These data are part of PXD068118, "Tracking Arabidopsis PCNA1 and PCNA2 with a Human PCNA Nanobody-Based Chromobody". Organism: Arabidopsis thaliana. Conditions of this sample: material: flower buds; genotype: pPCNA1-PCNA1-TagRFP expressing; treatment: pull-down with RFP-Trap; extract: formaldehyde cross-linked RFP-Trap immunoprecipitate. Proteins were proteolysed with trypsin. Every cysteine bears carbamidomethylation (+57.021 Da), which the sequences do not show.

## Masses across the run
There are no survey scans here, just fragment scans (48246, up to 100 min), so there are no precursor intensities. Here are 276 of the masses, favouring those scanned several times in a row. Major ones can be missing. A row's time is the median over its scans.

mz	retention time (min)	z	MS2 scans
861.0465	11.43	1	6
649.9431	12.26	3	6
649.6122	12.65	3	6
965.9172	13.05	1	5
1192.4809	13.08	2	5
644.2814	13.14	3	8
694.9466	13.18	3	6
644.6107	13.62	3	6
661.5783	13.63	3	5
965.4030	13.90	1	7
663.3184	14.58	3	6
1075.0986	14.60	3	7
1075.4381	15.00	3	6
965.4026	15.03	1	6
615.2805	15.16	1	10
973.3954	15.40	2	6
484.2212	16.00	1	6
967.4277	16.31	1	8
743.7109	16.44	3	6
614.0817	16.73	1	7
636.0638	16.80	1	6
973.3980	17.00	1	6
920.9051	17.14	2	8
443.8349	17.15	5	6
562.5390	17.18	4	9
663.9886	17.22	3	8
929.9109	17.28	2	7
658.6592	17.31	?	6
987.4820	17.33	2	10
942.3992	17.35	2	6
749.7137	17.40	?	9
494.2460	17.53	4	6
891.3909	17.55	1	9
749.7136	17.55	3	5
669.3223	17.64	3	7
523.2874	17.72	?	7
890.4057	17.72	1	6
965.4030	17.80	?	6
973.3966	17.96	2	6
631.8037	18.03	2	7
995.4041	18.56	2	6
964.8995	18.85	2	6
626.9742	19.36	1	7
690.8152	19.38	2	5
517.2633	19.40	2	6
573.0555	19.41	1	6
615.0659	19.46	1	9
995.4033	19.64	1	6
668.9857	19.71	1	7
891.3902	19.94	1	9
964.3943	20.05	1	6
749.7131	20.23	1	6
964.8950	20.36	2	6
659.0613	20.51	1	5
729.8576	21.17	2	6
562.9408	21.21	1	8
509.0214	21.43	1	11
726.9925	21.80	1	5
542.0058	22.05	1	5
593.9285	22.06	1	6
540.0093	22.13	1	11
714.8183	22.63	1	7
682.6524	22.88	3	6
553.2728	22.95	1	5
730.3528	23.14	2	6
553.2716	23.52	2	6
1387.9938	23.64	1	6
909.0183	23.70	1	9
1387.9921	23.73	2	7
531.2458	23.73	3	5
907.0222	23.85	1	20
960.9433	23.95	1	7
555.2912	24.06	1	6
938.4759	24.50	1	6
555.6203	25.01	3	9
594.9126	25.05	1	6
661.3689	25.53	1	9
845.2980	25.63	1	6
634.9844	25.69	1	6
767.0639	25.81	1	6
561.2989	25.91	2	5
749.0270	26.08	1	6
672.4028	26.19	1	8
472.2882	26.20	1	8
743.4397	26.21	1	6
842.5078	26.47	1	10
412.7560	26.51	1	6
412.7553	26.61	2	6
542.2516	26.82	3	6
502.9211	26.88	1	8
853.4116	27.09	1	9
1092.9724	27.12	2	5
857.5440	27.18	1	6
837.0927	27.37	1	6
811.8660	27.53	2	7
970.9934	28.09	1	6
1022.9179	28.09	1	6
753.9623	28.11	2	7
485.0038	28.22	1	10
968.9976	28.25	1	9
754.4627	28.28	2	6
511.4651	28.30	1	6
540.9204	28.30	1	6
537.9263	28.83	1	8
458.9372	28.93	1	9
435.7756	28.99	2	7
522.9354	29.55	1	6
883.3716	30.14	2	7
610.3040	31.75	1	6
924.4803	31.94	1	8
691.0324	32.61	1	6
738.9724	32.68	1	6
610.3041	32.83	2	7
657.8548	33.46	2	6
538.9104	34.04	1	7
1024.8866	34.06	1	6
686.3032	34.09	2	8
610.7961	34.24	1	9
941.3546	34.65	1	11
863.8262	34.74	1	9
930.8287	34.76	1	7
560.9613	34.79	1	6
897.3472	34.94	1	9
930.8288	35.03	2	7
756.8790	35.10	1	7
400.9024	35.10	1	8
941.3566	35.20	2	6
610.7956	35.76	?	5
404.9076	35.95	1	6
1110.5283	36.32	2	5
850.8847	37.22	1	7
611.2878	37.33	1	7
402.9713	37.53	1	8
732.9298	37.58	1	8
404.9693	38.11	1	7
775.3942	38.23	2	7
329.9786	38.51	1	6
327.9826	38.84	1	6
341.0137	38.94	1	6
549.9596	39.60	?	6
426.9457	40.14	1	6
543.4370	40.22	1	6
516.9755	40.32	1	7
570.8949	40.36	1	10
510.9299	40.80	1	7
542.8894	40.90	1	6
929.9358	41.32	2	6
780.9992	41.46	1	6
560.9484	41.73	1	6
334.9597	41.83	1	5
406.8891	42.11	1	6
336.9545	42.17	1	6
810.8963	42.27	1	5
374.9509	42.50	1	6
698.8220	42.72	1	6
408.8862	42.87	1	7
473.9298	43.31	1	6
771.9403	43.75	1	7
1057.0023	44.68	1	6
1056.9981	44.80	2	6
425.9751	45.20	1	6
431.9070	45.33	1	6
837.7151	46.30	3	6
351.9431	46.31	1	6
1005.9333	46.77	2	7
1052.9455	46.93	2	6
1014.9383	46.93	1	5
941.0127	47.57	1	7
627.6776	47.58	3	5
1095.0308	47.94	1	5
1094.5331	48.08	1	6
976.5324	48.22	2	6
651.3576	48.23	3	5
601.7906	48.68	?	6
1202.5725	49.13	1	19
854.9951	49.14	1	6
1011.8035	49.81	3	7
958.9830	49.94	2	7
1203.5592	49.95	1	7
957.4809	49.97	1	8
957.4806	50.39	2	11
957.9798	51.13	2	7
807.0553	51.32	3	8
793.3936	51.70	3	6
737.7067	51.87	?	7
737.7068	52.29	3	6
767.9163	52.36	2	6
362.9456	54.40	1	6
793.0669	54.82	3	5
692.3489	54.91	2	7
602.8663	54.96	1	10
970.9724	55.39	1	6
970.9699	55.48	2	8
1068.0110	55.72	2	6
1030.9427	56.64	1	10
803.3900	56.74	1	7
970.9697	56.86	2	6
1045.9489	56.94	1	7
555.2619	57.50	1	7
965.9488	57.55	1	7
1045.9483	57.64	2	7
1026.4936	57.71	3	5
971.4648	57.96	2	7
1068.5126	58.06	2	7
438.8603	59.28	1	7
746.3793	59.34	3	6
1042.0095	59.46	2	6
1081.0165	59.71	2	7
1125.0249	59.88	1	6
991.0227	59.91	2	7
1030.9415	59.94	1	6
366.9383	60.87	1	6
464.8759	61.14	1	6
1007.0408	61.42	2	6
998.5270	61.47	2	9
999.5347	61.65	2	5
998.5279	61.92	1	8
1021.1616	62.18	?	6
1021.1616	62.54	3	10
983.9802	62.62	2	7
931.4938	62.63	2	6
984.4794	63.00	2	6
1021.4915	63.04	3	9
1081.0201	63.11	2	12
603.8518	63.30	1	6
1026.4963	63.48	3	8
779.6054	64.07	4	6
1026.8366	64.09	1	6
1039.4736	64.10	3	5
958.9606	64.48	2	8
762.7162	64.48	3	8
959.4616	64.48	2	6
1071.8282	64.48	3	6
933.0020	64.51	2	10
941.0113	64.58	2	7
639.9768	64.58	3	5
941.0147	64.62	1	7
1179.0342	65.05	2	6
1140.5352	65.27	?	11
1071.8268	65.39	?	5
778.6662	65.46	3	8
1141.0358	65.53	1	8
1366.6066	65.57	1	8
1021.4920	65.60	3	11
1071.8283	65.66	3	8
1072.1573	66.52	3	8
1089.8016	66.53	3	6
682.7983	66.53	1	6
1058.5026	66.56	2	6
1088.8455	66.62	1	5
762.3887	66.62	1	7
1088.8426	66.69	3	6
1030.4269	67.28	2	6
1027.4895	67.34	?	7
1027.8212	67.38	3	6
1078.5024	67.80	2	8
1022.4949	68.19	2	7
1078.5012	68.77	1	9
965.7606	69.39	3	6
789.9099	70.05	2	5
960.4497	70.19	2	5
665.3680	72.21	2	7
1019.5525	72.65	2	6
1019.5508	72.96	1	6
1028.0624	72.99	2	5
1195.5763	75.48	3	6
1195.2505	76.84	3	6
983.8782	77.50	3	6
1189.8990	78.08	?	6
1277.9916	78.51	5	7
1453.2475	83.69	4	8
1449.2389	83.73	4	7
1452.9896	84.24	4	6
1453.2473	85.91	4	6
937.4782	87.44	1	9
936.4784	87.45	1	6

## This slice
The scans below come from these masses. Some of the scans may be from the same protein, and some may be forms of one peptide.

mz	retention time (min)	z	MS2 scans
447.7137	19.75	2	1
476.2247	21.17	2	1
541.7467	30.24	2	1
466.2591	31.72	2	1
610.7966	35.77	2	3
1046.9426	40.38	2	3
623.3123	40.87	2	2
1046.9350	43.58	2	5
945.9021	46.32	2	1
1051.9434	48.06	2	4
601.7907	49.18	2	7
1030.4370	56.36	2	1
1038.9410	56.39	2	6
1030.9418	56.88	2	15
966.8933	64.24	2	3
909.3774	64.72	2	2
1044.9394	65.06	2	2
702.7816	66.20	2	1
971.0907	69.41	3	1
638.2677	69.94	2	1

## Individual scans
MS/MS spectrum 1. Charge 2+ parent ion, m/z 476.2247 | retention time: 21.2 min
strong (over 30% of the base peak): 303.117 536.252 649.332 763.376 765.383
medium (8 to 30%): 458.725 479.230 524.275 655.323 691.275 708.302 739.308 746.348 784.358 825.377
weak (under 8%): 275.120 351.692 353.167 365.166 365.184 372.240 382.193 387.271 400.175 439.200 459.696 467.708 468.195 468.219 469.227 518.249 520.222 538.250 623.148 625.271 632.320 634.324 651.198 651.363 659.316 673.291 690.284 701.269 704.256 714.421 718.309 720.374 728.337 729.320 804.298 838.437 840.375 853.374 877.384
Leading candidate: GMNLGNMSK (confidence 99%)
Protein: Proliferating cellular nuclear antigen 1 (PCNA, Q9M7Q7) (or a close relative)
Marked peaks: 275.120 -> a3 | 303.117 -> b3 | 365.184 -> y3 | 382.193 -> y7^2+ | 439.200 -> y8-NH3^2+ | 467.708 -> p-NH3^2+ | 479.230 -> y4 | 518.249 -> y5-H2O | 536.252 -> y5 | 649.332 -> y6 | 701.269 -> b7-NH3 | 718.309 -> b7 | 746.348 -> y7-NH3 | 763.376 -> y7 | 877.384 -> y8-NH3

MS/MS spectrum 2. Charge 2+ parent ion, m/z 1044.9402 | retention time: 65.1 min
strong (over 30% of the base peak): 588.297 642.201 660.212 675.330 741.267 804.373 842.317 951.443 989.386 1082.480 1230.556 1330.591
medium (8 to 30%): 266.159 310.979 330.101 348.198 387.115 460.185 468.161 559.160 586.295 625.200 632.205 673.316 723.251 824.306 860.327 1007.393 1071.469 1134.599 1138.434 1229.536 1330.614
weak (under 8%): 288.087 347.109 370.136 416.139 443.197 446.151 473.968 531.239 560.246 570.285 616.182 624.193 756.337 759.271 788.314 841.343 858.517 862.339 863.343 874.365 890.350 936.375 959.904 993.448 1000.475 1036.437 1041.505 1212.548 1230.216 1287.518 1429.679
Leading candidate: (+27.99)-ADDGGDTVTFMFESPTQDK (confidence 85%) / other (confidence 15%)
Protein: Proliferating cellular nuclear antigen 1 (PCNA, Q9M7Q7)
Marked peaks: 387.115 -> b4 | 559.160 -> b6 | 570.285 -> y5-H2O | 588.297 -> y5 | 642.201 -> b7-H2O | 660.212 -> b7 | 675.330 -> y6 | 741.267 -> b8-H2O | 759.271 -> b8 | 804.373 -> y7 | 842.317 -> b9-H2O | 860.327 -> b9 | 951.443 -> y8 | 989.386 -> b10-H2O | 1007.393 -> b10 | 1036.437 -> p-NH3^2+ | 1082.480 -> y9 | 1138.434 -> b11 | 1229.536 -> y10 | 1330.591 -> y11 | 1429.679 -> y12

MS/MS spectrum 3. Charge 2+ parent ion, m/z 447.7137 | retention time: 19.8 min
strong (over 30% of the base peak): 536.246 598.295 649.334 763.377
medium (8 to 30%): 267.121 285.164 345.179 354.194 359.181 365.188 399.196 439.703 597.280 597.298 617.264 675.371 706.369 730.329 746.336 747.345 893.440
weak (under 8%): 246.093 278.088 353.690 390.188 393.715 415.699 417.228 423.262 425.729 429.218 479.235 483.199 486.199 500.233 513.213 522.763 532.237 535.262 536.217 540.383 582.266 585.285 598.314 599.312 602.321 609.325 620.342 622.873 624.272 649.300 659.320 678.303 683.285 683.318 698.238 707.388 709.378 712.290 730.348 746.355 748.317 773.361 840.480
Compared with scan 1, the neutral mass is about 57.02 Da lighter. Shared peaks include that scan's y3, y4, y5, y6 and y7. Shifted by that mass: that scan's b3 to 246.093 (b2 here).
Leading candidate: MNLGNMSK (confidence 99%)
Protein: Proliferating cellular nuclear antigen 1 (PCNA, Q9M7Q7) (or a close relative)
Marked peaks: 246.093 -> b2 | 359.181 -> b3 | 365.188 -> y3 | 479.235 -> y4 | 513.213 -> b5-NH3 | 536.246 -> y5 | 649.334 -> y6 | 746.355 -> y7-NH3 | 748.317 -> b7 | 763.377 -> y7

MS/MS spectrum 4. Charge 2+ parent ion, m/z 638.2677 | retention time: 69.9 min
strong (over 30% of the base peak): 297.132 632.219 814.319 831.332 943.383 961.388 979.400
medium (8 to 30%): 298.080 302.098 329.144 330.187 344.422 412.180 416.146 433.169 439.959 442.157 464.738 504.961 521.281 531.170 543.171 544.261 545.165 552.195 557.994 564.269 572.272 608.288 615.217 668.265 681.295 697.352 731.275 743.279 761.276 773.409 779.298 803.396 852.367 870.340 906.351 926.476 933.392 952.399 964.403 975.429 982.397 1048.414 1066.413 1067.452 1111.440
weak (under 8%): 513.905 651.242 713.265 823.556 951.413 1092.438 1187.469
Leading candidate: ADDGGDTVTFMF (confidence 99%)
Protein: Proliferating cellular nuclear antigen 1 (PCNA, Q9M7Q7)
Marked peaks: 297.132 -> y2 | 302.098 -> b3 | 416.146 -> b5 | 531.170 -> b6 | 632.219 -> b7 | 713.265 -> b8-H2O | 731.275 -> b8 | 814.319 -> b9-H2O | 951.413 -> a10 | 961.388 -> b10-H2O | 979.400 -> b10 | 1092.438 -> b11-H2O

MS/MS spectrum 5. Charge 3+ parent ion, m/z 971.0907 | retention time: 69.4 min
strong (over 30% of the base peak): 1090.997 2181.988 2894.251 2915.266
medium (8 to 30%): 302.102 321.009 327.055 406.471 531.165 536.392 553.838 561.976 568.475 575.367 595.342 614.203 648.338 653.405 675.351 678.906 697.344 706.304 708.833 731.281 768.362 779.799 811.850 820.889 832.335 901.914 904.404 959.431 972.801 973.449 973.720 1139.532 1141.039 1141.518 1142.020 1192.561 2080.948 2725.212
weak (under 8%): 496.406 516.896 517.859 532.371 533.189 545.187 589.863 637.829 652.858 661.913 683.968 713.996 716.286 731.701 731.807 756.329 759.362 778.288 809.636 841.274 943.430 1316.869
Leading candidate: ADDGGDTVTFMFESPTQDKIADFEM(+15.99)K (confidence 35%) / other (confidence 65%)
Protein: Proliferating cellular nuclear antigen 1 (PCNA, Q9M7Q7), if the peptide is right
Marked peaks: 302.102 -> b3 | 531.165 -> b6 | 614.203 -> b7-H2O | 731.281 -> b8 | 756.329 -> y6 | 832.335 -> b9 | 1090.997 -> y18^2+ | 2725.212 -> y24

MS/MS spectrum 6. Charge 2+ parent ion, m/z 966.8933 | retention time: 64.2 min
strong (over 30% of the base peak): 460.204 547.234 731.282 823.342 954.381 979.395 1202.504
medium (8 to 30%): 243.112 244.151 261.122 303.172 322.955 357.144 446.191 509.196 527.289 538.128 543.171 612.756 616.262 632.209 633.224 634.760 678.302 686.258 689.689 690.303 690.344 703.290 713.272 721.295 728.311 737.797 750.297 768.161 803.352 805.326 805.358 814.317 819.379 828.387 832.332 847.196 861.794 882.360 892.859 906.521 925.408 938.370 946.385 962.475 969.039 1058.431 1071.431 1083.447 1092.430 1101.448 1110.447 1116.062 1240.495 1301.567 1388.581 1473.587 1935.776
Compared with scan 4, the neutral mass is about 657.25 Da heavier. Shared peaks include scan 4's b7, b8 and b10. Shifted by that mass: that scan's y2 to 954.381 (y8 here).
Leading candidate: ADDGGDTVTFMFESPTQD (confidence 90%)
Protein: Proliferating cellular nuclear antigen 1 (PCNA, Q9M7Q7)
Marked peaks: 460.204 -> y4 | 547.234 -> y5 | 632.209 -> b7 | 703.290 -> a8 | 713.272 -> b8-H2O | 731.282 -> b8 | 805.326 -> y7-H2O | 814.317 -> b9-H2O | 823.342 -> y7 | 832.332 -> b9 | 954.381 -> y8 | 979.395 -> b10 | 1083.447 -> y9-H2O | 1092.430 -> b11-H2O | 1101.448 -> y9 | 1110.447 -> b11 | 1202.504 -> y10 | 1301.567 -> y11 | 1473.587 -> b14

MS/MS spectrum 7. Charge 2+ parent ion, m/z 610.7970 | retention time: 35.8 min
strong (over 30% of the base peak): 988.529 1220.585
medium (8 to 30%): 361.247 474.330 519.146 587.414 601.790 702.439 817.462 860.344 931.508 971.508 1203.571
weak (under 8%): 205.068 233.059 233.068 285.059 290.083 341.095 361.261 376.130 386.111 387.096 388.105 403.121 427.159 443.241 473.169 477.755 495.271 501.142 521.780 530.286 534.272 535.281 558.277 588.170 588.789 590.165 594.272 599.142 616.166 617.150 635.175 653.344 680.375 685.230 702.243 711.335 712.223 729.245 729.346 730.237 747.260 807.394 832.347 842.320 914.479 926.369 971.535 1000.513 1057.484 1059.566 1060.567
Leading candidate: unidentified

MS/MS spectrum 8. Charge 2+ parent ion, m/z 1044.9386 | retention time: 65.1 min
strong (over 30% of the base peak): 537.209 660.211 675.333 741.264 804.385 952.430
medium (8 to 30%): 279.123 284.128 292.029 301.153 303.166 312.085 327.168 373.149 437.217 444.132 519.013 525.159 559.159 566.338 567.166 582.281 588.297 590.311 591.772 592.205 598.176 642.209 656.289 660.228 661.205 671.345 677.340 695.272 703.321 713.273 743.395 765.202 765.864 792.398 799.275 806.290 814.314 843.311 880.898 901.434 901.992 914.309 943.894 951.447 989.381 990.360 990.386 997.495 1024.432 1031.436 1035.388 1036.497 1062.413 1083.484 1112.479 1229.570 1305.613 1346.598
Leading candidate: (+27.99)-ADDGGDTVTFMFESPTQDK (confidence 35%) / other (confidence 65%)
Protein: Proliferating cellular nuclear antigen 1 (PCNA, Q9M7Q7), if the peptide is right
Marked peaks: 312.085 -> b3-H2O | 327.168 -> int PTQ | 444.132 -> b5 | 559.159 -> b6 | 588.297 -> y5 | 642.209 -> b7-H2O | 660.211 -> b7 | 675.333 -> y6 | 741.264 -> b8-H2O | 765.864 -> y13^2+ | 804.385 -> y7 | 951.447 -> y8 | 989.381 -> b10-H2O | 1229.570 -> y10

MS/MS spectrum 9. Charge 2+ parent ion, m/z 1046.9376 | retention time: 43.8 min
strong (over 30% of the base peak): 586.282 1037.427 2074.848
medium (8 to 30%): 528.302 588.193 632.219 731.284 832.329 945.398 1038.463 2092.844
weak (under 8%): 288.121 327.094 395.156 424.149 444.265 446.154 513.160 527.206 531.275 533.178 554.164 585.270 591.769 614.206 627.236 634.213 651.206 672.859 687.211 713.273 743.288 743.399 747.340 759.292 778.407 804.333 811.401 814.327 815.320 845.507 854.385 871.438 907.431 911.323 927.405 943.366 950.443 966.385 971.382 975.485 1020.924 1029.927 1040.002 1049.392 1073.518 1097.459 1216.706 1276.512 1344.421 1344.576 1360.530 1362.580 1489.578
Leading candidate: unidentified

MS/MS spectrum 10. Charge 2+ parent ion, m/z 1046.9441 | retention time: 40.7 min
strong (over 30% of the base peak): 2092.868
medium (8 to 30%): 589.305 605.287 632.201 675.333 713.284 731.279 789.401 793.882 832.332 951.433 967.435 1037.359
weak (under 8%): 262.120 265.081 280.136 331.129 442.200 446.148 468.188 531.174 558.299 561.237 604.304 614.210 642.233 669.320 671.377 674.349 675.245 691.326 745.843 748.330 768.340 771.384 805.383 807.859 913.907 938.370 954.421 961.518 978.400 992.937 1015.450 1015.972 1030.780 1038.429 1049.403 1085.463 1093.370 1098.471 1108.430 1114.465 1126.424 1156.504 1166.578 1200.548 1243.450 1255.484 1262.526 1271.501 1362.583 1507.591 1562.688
Leading candidate: no peptide assigned

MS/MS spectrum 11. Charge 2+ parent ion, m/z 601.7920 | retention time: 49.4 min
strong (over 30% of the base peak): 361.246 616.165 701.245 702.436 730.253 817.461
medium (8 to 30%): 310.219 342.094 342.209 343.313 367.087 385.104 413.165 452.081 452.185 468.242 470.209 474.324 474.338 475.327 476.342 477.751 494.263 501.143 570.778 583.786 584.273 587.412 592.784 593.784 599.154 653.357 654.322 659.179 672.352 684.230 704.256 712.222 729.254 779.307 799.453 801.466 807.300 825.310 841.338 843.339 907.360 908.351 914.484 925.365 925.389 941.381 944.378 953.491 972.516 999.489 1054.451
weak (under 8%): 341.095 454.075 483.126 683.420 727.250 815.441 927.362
Leading candidate: CAGN(-17.03)DDIITIK (confidence 75%) / other (confidence 25%)
Protein: Proliferating cellular nuclear antigen 1 (PCNA, Q9M7Q7) (or a close relative), if the peptide is right
Marked peaks: 361.246 -> y3 | 474.324 -> y4 | 477.751 -> y9-NH3^2+ | 483.126 -> b5-H2O | 501.143 -> b5 | 587.412 -> y5 | 592.784 -> p-H2O^2+ | 616.165 -> b6 | 702.436 -> y6 | 712.222 -> b7-NH3 | 729.254 -> b7 | 799.453 -> y7-H2O | 817.461 -> y7 | 825.310 -> b8-NH3 | 914.484 -> y8 | 925.365 -> b9-H2O | 953.491 -> y9-H2O

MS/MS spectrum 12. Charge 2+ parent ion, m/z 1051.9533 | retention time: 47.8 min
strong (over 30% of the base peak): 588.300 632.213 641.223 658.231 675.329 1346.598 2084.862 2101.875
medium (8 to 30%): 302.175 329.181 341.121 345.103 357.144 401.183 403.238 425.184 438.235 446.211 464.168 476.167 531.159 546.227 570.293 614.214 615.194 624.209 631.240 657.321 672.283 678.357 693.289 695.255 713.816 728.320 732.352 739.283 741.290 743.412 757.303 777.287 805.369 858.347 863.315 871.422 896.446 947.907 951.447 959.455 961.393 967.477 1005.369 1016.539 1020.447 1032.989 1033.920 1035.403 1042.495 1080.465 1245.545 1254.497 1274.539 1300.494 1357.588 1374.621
Leading candidate: unidentified

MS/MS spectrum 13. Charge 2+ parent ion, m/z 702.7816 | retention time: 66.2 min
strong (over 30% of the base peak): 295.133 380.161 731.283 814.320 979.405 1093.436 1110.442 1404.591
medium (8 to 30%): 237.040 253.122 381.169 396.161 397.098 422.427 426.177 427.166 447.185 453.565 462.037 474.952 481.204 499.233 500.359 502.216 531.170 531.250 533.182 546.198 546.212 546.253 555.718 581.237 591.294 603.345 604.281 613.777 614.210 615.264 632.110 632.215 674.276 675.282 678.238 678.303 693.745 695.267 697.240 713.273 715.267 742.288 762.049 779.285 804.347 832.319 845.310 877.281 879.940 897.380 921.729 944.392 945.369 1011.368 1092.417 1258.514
Compared with scan 4, this peptide measures about 129.03 Da heavier. The peaks in common include that scan's b6, b7, b8 and b10.
Leading candidate: ADDGGDTVTFMFE (confidence 99%)
Protein: Proliferating cellular nuclear antigen 1 (PCNA, Q9M7Q7)
Marked peaks: 295.133 -> y2 | 380.161 -> int TFM | 426.177 -> y3 | 531.170 -> b6 | 614.210 -> b7-H2O | 632.215 -> b7 | 674.276 -> y5 | 713.273 -> b8-H2O | 731.283 -> b8 | 814.320 -> b9-H2O | 832.319 -> b9 | 979.405 -> b10 | 1092.417 -> b11-H2O | 1110.442 -> b11

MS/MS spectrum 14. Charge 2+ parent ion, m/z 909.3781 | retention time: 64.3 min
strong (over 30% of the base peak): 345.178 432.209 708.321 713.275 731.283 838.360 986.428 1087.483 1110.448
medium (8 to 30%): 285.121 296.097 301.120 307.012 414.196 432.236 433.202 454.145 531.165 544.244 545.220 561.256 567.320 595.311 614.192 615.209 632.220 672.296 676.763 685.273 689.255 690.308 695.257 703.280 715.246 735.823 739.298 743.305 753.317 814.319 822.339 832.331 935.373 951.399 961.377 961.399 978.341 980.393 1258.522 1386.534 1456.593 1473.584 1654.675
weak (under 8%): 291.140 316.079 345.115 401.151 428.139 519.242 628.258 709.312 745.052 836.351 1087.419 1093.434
Compared with scan 6, the neutral mass is about 115.03 Da lighter. Shared peaks include that scan's b7, b8, b9, b11 and b14. Shifted by that mass: scan 6's y4 to 345.178 (y3 here), y5 to 432.209 (y4 here), y7 to 708.321 (y6 here), y9 to 986.428 (y8 here), y10 to 1087.483 (y9 here).
Leading candidate: ADDGGDTVTFMFESPTQ (confidence 99%)
Protein: Proliferating cellular nuclear antigen 1 (PCNA, Q9M7Q7)
Marked peaks: 345.178 -> y3 | 414.196 -> y4-H2O | 432.209 -> y4 | 531.165 -> b6 | 561.256 -> y5 | 632.220 -> b7 | 690.308 -> y6-H2O | 708.321 -> y6 | 713.275 -> b8-H2O | 731.283 -> b8 | 814.319 -> b9-H2O | 822.339 -> y7-NH3 | 832.331 -> b9 | 961.399 -> b10-H2O | 986.428 -> y8 | 1087.483 -> y9 | 1110.448 -> b11 | 1386.534 -> b13 | 1473.584 -> b14

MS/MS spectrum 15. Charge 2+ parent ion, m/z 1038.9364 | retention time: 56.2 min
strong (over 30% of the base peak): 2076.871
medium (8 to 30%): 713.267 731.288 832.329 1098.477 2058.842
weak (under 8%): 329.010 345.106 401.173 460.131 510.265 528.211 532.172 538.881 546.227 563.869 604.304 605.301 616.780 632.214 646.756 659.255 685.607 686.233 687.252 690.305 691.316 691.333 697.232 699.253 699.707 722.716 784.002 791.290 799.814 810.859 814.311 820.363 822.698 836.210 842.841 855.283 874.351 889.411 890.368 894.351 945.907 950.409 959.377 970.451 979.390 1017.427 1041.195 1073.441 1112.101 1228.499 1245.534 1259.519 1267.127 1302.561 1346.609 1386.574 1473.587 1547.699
Leading candidate: ADDGGDTVTFMFESP(+15.99)TQDK (confidence 35%) / other (confidence 65%)
Protein: Proliferating cellular nuclear antigen 1 (PCNA, Q9M7Q7), if the peptide is right
Marked peaks: 345.106 -> int DDGG | 604.304 -> y5 | 632.214 -> b7 | 691.333 -> y6 | 713.267 -> b8-H2O | 731.288 -> b8 | 814.311 -> b9-H2O | 820.363 -> y7 | 832.329 -> b9 | 945.907 -> y17^2+ | 950.409 -> y8-NH3 | 979.390 -> b10 | 1098.477 -> y9 | 1228.499 -> y10-NH3 | 1245.534 -> y10 | 1346.609 -> y11 | 1386.574 -> b13 | 1473.587 -> b14 | 2076.871 -> p

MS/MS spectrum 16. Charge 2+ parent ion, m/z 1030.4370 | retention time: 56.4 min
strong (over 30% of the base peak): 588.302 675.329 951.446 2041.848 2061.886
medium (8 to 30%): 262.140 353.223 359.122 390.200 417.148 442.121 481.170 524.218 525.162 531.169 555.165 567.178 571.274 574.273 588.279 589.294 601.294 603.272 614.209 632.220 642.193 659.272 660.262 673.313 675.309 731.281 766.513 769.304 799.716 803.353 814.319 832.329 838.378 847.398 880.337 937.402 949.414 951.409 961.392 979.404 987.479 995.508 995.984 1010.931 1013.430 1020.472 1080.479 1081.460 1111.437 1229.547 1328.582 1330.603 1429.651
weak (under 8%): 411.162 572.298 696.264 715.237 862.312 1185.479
Leading candidate: unidentified

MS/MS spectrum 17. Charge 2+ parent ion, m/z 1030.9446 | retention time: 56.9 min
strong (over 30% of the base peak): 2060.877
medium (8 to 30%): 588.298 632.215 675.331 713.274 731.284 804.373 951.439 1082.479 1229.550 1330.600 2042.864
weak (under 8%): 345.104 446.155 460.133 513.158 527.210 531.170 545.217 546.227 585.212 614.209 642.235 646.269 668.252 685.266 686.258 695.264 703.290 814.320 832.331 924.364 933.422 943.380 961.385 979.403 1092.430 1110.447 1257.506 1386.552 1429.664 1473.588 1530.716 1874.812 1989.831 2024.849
Relative to scan 2, this peptide measures about 27.99 Da lighter. Shared peaks include scan 2's y5, y6, y7, y8, y9, y10, y11 and y12. Moved by the same mass: scan 2's b6 to 531.170, b7 to 632.215, b8 to 731.284, b9 to 832.331, b10 to 979.403.
Leading candidate: ADDGGDTVTFMFESPTQDK (confidence 99%)
Protein: Proliferating cellular nuclear antigen 1 (PCNA, Q9M7Q7)
Marked peaks: 345.104 -> int DDGG | 513.158 -> b6-H2O | 531.170 -> b6 | 588.298 -> y5 | 614.209 -> b7-H2O | 632.215 -> b7 | 675.331 -> y6 | 703.290 -> a8 | 713.274 -> b8-H2O | 731.284 -> b8 | 804.373 -> y7 | 814.320 -> b9-H2O | 832.331 -> b9 | 933.422 -> y8-H2O | 951.439 -> y8 | 961.385 -> b10-H2O | 979.403 -> b10 | 1082.479 -> y9 | 1092.430 -> b11-H2O | 1110.447 -> b11 | 1229.550 -> y10 | 1257.506 -> b12 | 1330.600 -> y11 | 1386.552 -> b13 | 1429.664 -> y12 | 1473.588 -> b14 | 1530.716 -> y13 | 1874.812 -> y17 | 1989.831 -> y18 | 2060.877 -> p

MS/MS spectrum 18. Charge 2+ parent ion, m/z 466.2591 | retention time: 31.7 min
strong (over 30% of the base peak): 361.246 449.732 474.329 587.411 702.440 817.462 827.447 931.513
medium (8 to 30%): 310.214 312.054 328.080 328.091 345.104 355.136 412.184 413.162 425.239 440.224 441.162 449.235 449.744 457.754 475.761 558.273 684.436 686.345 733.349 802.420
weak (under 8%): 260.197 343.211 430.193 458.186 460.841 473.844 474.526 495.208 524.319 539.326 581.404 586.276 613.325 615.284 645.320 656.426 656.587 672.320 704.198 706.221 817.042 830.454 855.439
Leading candidate: NDDIITIK (confidence 99%)
Protein: Proliferating cellular nuclear antigen 1 (PCNA, Q9M7Q7) (or a close relative)
Marked peaks: 260.197 -> y2 | 328.080 -> b3-NH3 | 343.211 -> y6-NH3^2+ | 345.104 -> b3 | 361.246 -> y3 | 430.193 -> a4 | 441.162 -> b4-NH3 | 458.186 -> b4 | 474.329 -> y4 | 587.411 -> y5 | 672.320 -> b6 | 684.436 -> y6-H2O | 702.440 -> y6 | 817.462 -> y7 | 931.513 -> p

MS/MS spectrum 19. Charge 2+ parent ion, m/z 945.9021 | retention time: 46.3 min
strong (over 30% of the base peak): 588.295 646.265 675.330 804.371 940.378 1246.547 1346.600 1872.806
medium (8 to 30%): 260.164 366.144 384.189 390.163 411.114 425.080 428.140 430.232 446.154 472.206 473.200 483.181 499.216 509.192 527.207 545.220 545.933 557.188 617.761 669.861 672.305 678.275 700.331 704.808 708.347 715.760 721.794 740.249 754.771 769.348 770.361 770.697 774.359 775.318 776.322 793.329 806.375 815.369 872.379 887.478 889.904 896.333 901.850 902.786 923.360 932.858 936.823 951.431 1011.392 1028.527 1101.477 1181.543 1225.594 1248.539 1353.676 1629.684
Compared with scan 17, the neutral mass is about 170.08 Da lighter. Shared peaks include scan 17's y5, y6, y7 and y8. Shifted by that mass: that scan's b11 to 940.378 (b9 here).
Leading candidate: DGGDTVTFM(+15.99)FESPTQDK (confidence 99%)
Protein: Proliferating cellular nuclear antigen 1 (PCNA, Q9M7Q7)
Marked peaks: 428.140 -> b5-H2O | 446.154 -> b5 | 527.207 -> b6-H2O | 545.220 -> b6 | 588.295 -> y5 | 646.265 -> b7 | 675.330 -> y6 | 775.318 -> b8-H2O | 793.329 -> b8 | 804.371 -> y7 | 940.378 -> b9 | 951.431 -> y8 | 1181.543 -> y10-CH4SO | 1346.600 -> y11 | 1629.684 -> b15

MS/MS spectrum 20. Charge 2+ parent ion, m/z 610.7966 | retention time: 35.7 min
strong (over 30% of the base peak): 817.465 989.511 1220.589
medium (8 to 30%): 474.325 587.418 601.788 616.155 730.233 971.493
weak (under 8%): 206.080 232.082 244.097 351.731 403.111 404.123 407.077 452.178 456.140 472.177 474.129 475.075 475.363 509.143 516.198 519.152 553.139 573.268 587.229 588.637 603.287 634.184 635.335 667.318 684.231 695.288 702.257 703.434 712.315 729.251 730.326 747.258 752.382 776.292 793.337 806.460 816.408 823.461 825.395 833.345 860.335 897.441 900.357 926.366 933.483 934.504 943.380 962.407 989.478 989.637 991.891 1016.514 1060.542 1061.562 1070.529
Compared with scan 18, this peptide measures about 289.08 Da heavier. Recurring here: that scan's y4, y5 and y7. Moved by the same mass: scan 18's b3 to 634.184 (b6 here), b4 to 747.258 (b7 here).
Leading candidate: CAGN(+0.98)DDIITIK (confidence 99%)
Protein: Proliferating cellular nuclear antigen 1 (PCNA, Q9M7Q7) (or a close relative)
Marked peaks: 403.111 -> int GN(+0.98)DD | 404.123 -> b4 | 474.325 -> y4 | 519.152 -> b5 | 587.418 -> y5 | 601.788 -> p-H2O^2+ | 616.155 -> b6-H2O | 634.184 -> b6 | 729.251 -> b7-H2O | 730.233 -> b7-NH3 | 747.258 -> b7 | 817.465 -> y7 | 860.335 -> b8 | 943.380 -> b9-H2O | 971.493 -> y9-H2O | 989.511 -> y9 | 1060.542 -> y10

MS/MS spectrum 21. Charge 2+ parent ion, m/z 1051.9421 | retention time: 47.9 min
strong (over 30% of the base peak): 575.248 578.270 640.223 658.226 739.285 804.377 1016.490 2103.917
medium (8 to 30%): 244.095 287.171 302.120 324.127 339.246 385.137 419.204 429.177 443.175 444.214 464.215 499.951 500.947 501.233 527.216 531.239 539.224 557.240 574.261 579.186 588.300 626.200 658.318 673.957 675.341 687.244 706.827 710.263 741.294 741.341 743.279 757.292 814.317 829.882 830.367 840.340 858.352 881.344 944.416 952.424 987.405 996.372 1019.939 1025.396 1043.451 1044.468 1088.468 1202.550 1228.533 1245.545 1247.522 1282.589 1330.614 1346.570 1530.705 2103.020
Leading candidate: (+26.02)-ADDGGDTVTFM(+15.99)FESPTQDK (confidence 40%) / other (confidence 60%)
Protein: Proliferating cellular nuclear antigen 1 (PCNA, Q9M7Q7), if the peptide is right
Marked peaks: 385.137 -> b4 | 588.300 -> y5 | 640.223 -> b7-H2O | 658.226 -> b7 | 675.341 -> y6 | 739.285 -> b8-H2O | 757.292 -> b8 | 804.377 -> y7 | 840.340 -> b9-H2O | 858.352 -> b9 | 987.405 -> b10-H2O | 1043.451 -> p-NH3^2+ | 1228.533 -> y10-NH3 | 1245.545 -> y10 | 1282.589 -> y11-CH4SO | 1346.570 -> y11

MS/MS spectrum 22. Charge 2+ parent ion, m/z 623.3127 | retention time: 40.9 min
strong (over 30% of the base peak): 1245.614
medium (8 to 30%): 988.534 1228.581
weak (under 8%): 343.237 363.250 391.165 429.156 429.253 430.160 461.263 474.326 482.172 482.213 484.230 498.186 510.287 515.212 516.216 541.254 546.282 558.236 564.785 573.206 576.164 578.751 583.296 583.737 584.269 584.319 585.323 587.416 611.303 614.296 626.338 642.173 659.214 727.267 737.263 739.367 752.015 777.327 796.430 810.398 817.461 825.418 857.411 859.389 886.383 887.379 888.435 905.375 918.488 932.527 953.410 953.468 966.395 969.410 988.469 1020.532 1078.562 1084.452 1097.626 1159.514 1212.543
Leading candidate: (+26.02)-CAGNDDIITIK (confidence 40%) / other (confidence 60%)
Protein: Proliferating cellular nuclear antigen 1 (PCNA, Q9M7Q7) (or a close relative), if the peptide is right
Marked peaks: 343.237 -> y3-H2O | 429.156 -> b4 | 474.326 -> y4 | 587.416 -> y5 | 614.296 -> p-H2O^2+ | 642.173 -> b6-NH3 | 659.214 -> b6 | 817.461 -> y7 | 969.410 -> b9-NH3 | 988.534 -> y9 | 1245.614 -> p

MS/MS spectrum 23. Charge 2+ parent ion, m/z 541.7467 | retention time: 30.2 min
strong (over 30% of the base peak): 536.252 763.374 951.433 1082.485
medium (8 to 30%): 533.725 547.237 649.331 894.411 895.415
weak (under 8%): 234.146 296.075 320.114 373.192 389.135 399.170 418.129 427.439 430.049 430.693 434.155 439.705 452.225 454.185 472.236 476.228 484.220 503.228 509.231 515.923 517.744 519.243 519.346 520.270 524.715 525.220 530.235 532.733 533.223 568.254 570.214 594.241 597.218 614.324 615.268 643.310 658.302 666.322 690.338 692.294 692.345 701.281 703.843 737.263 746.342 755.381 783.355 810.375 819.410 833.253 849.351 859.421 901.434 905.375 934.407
Relative to scan 1, the neutral mass is about 131.04 Da heavier. Recurring here: scan 1's y5, y6 and y7. Shifted by that mass: that scan's b3 to 434.155 (b4 here), b7 to 849.351 (b8 here).
Leading candidate: MGMNLGNMSK (confidence 99%)
Protein: Proliferating cellular nuclear antigen 1 (PCNA, Q9M7Q7) (or a close relative)
Marked peaks: 234.146 -> y2 | 320.114 -> b3 | 373.192 -> y7-H2O^2+ | 434.155 -> b4 | 476.228 -> y9^2+ | 519.243 -> a5 | 532.733 -> p-H2O^2+ | 533.223 -> p-NH3^2+ | 536.252 -> y5 | 547.237 -> b5 | 649.331 -> y6 | 701.281 -> b7-NH3 | 746.342 -> y7-NH3 | 763.374 -> y7 | 849.351 -> b8 | 894.411 -> y8 | 895.415 -> y8 13C | 934.407 -> y9-NH3 | 951.433 -> y9 | 1082.485 -> p

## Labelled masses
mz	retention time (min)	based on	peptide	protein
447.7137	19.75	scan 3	MNLGNMSK	PCNA (or a close relative)
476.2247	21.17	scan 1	GMNLGNMSK	PCNA (or a close relative)
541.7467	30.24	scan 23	MGMNLGNMSK	PCNA (or a close relative)
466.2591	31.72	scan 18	NDDIITIK	PCNA (or a close relative)
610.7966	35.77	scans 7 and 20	CAGN(+0.98)DDIITIK	PCNA (or a close relative)
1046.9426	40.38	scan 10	unknown	-
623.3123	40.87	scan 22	(+26.02)-CAGNDDIITIK (only a guess)	PCNA (or a close relative), if the peptide is right
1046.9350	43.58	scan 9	unknown	-
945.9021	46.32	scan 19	DGGDTVTFM(+15.99)FESPTQDK	PCNA
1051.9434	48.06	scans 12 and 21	(+26.02)-ADDGGDTVTFM(+15.99)FESPTQDK (only a guess)	PCNA, if the peptide is right
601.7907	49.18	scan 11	CAGN(-17.03)DDIITIK (uncertain)	PCNA (or a close relative), if the peptide is right
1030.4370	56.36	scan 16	unknown	-
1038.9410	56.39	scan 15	ADDGGDTVTFMFESP(+15.99)TQDK (only a guess)	PCNA, if the peptide is right
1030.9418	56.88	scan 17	ADDGGDTVTFMFESPTQDK	PCNA
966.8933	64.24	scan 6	ADDGGDTVTFMFESPTQD	PCNA
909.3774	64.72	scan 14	ADDGGDTVTFMFESPTQ	PCNA
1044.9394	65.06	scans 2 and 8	(+27.99)-ADDGGDTVTFMFESPTQDK	PCNA
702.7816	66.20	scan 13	ADDGGDTVTFMFE	PCNA
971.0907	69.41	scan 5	ADDGGDTVTFMFESPTQDKIADFEM(+15.99)K (only a guess)	PCNA, if the peptide is right
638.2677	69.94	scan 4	ADDGGDTVTFMF	PCNA

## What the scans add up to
- Scans 1, 2, 3, 4, 6, 13, 14, 17, 18, 19, 20 and 23: 11 peptides of Proliferating cellular nuclear antigen 1 (PCNA, Q9M7Q7). These scans cover residues 68-77 and 81-110 of its 263 residues. 5 of the peptides could also come from a close relative. Scans 5, 8, 11, 15, 21 and 22 may belong here too.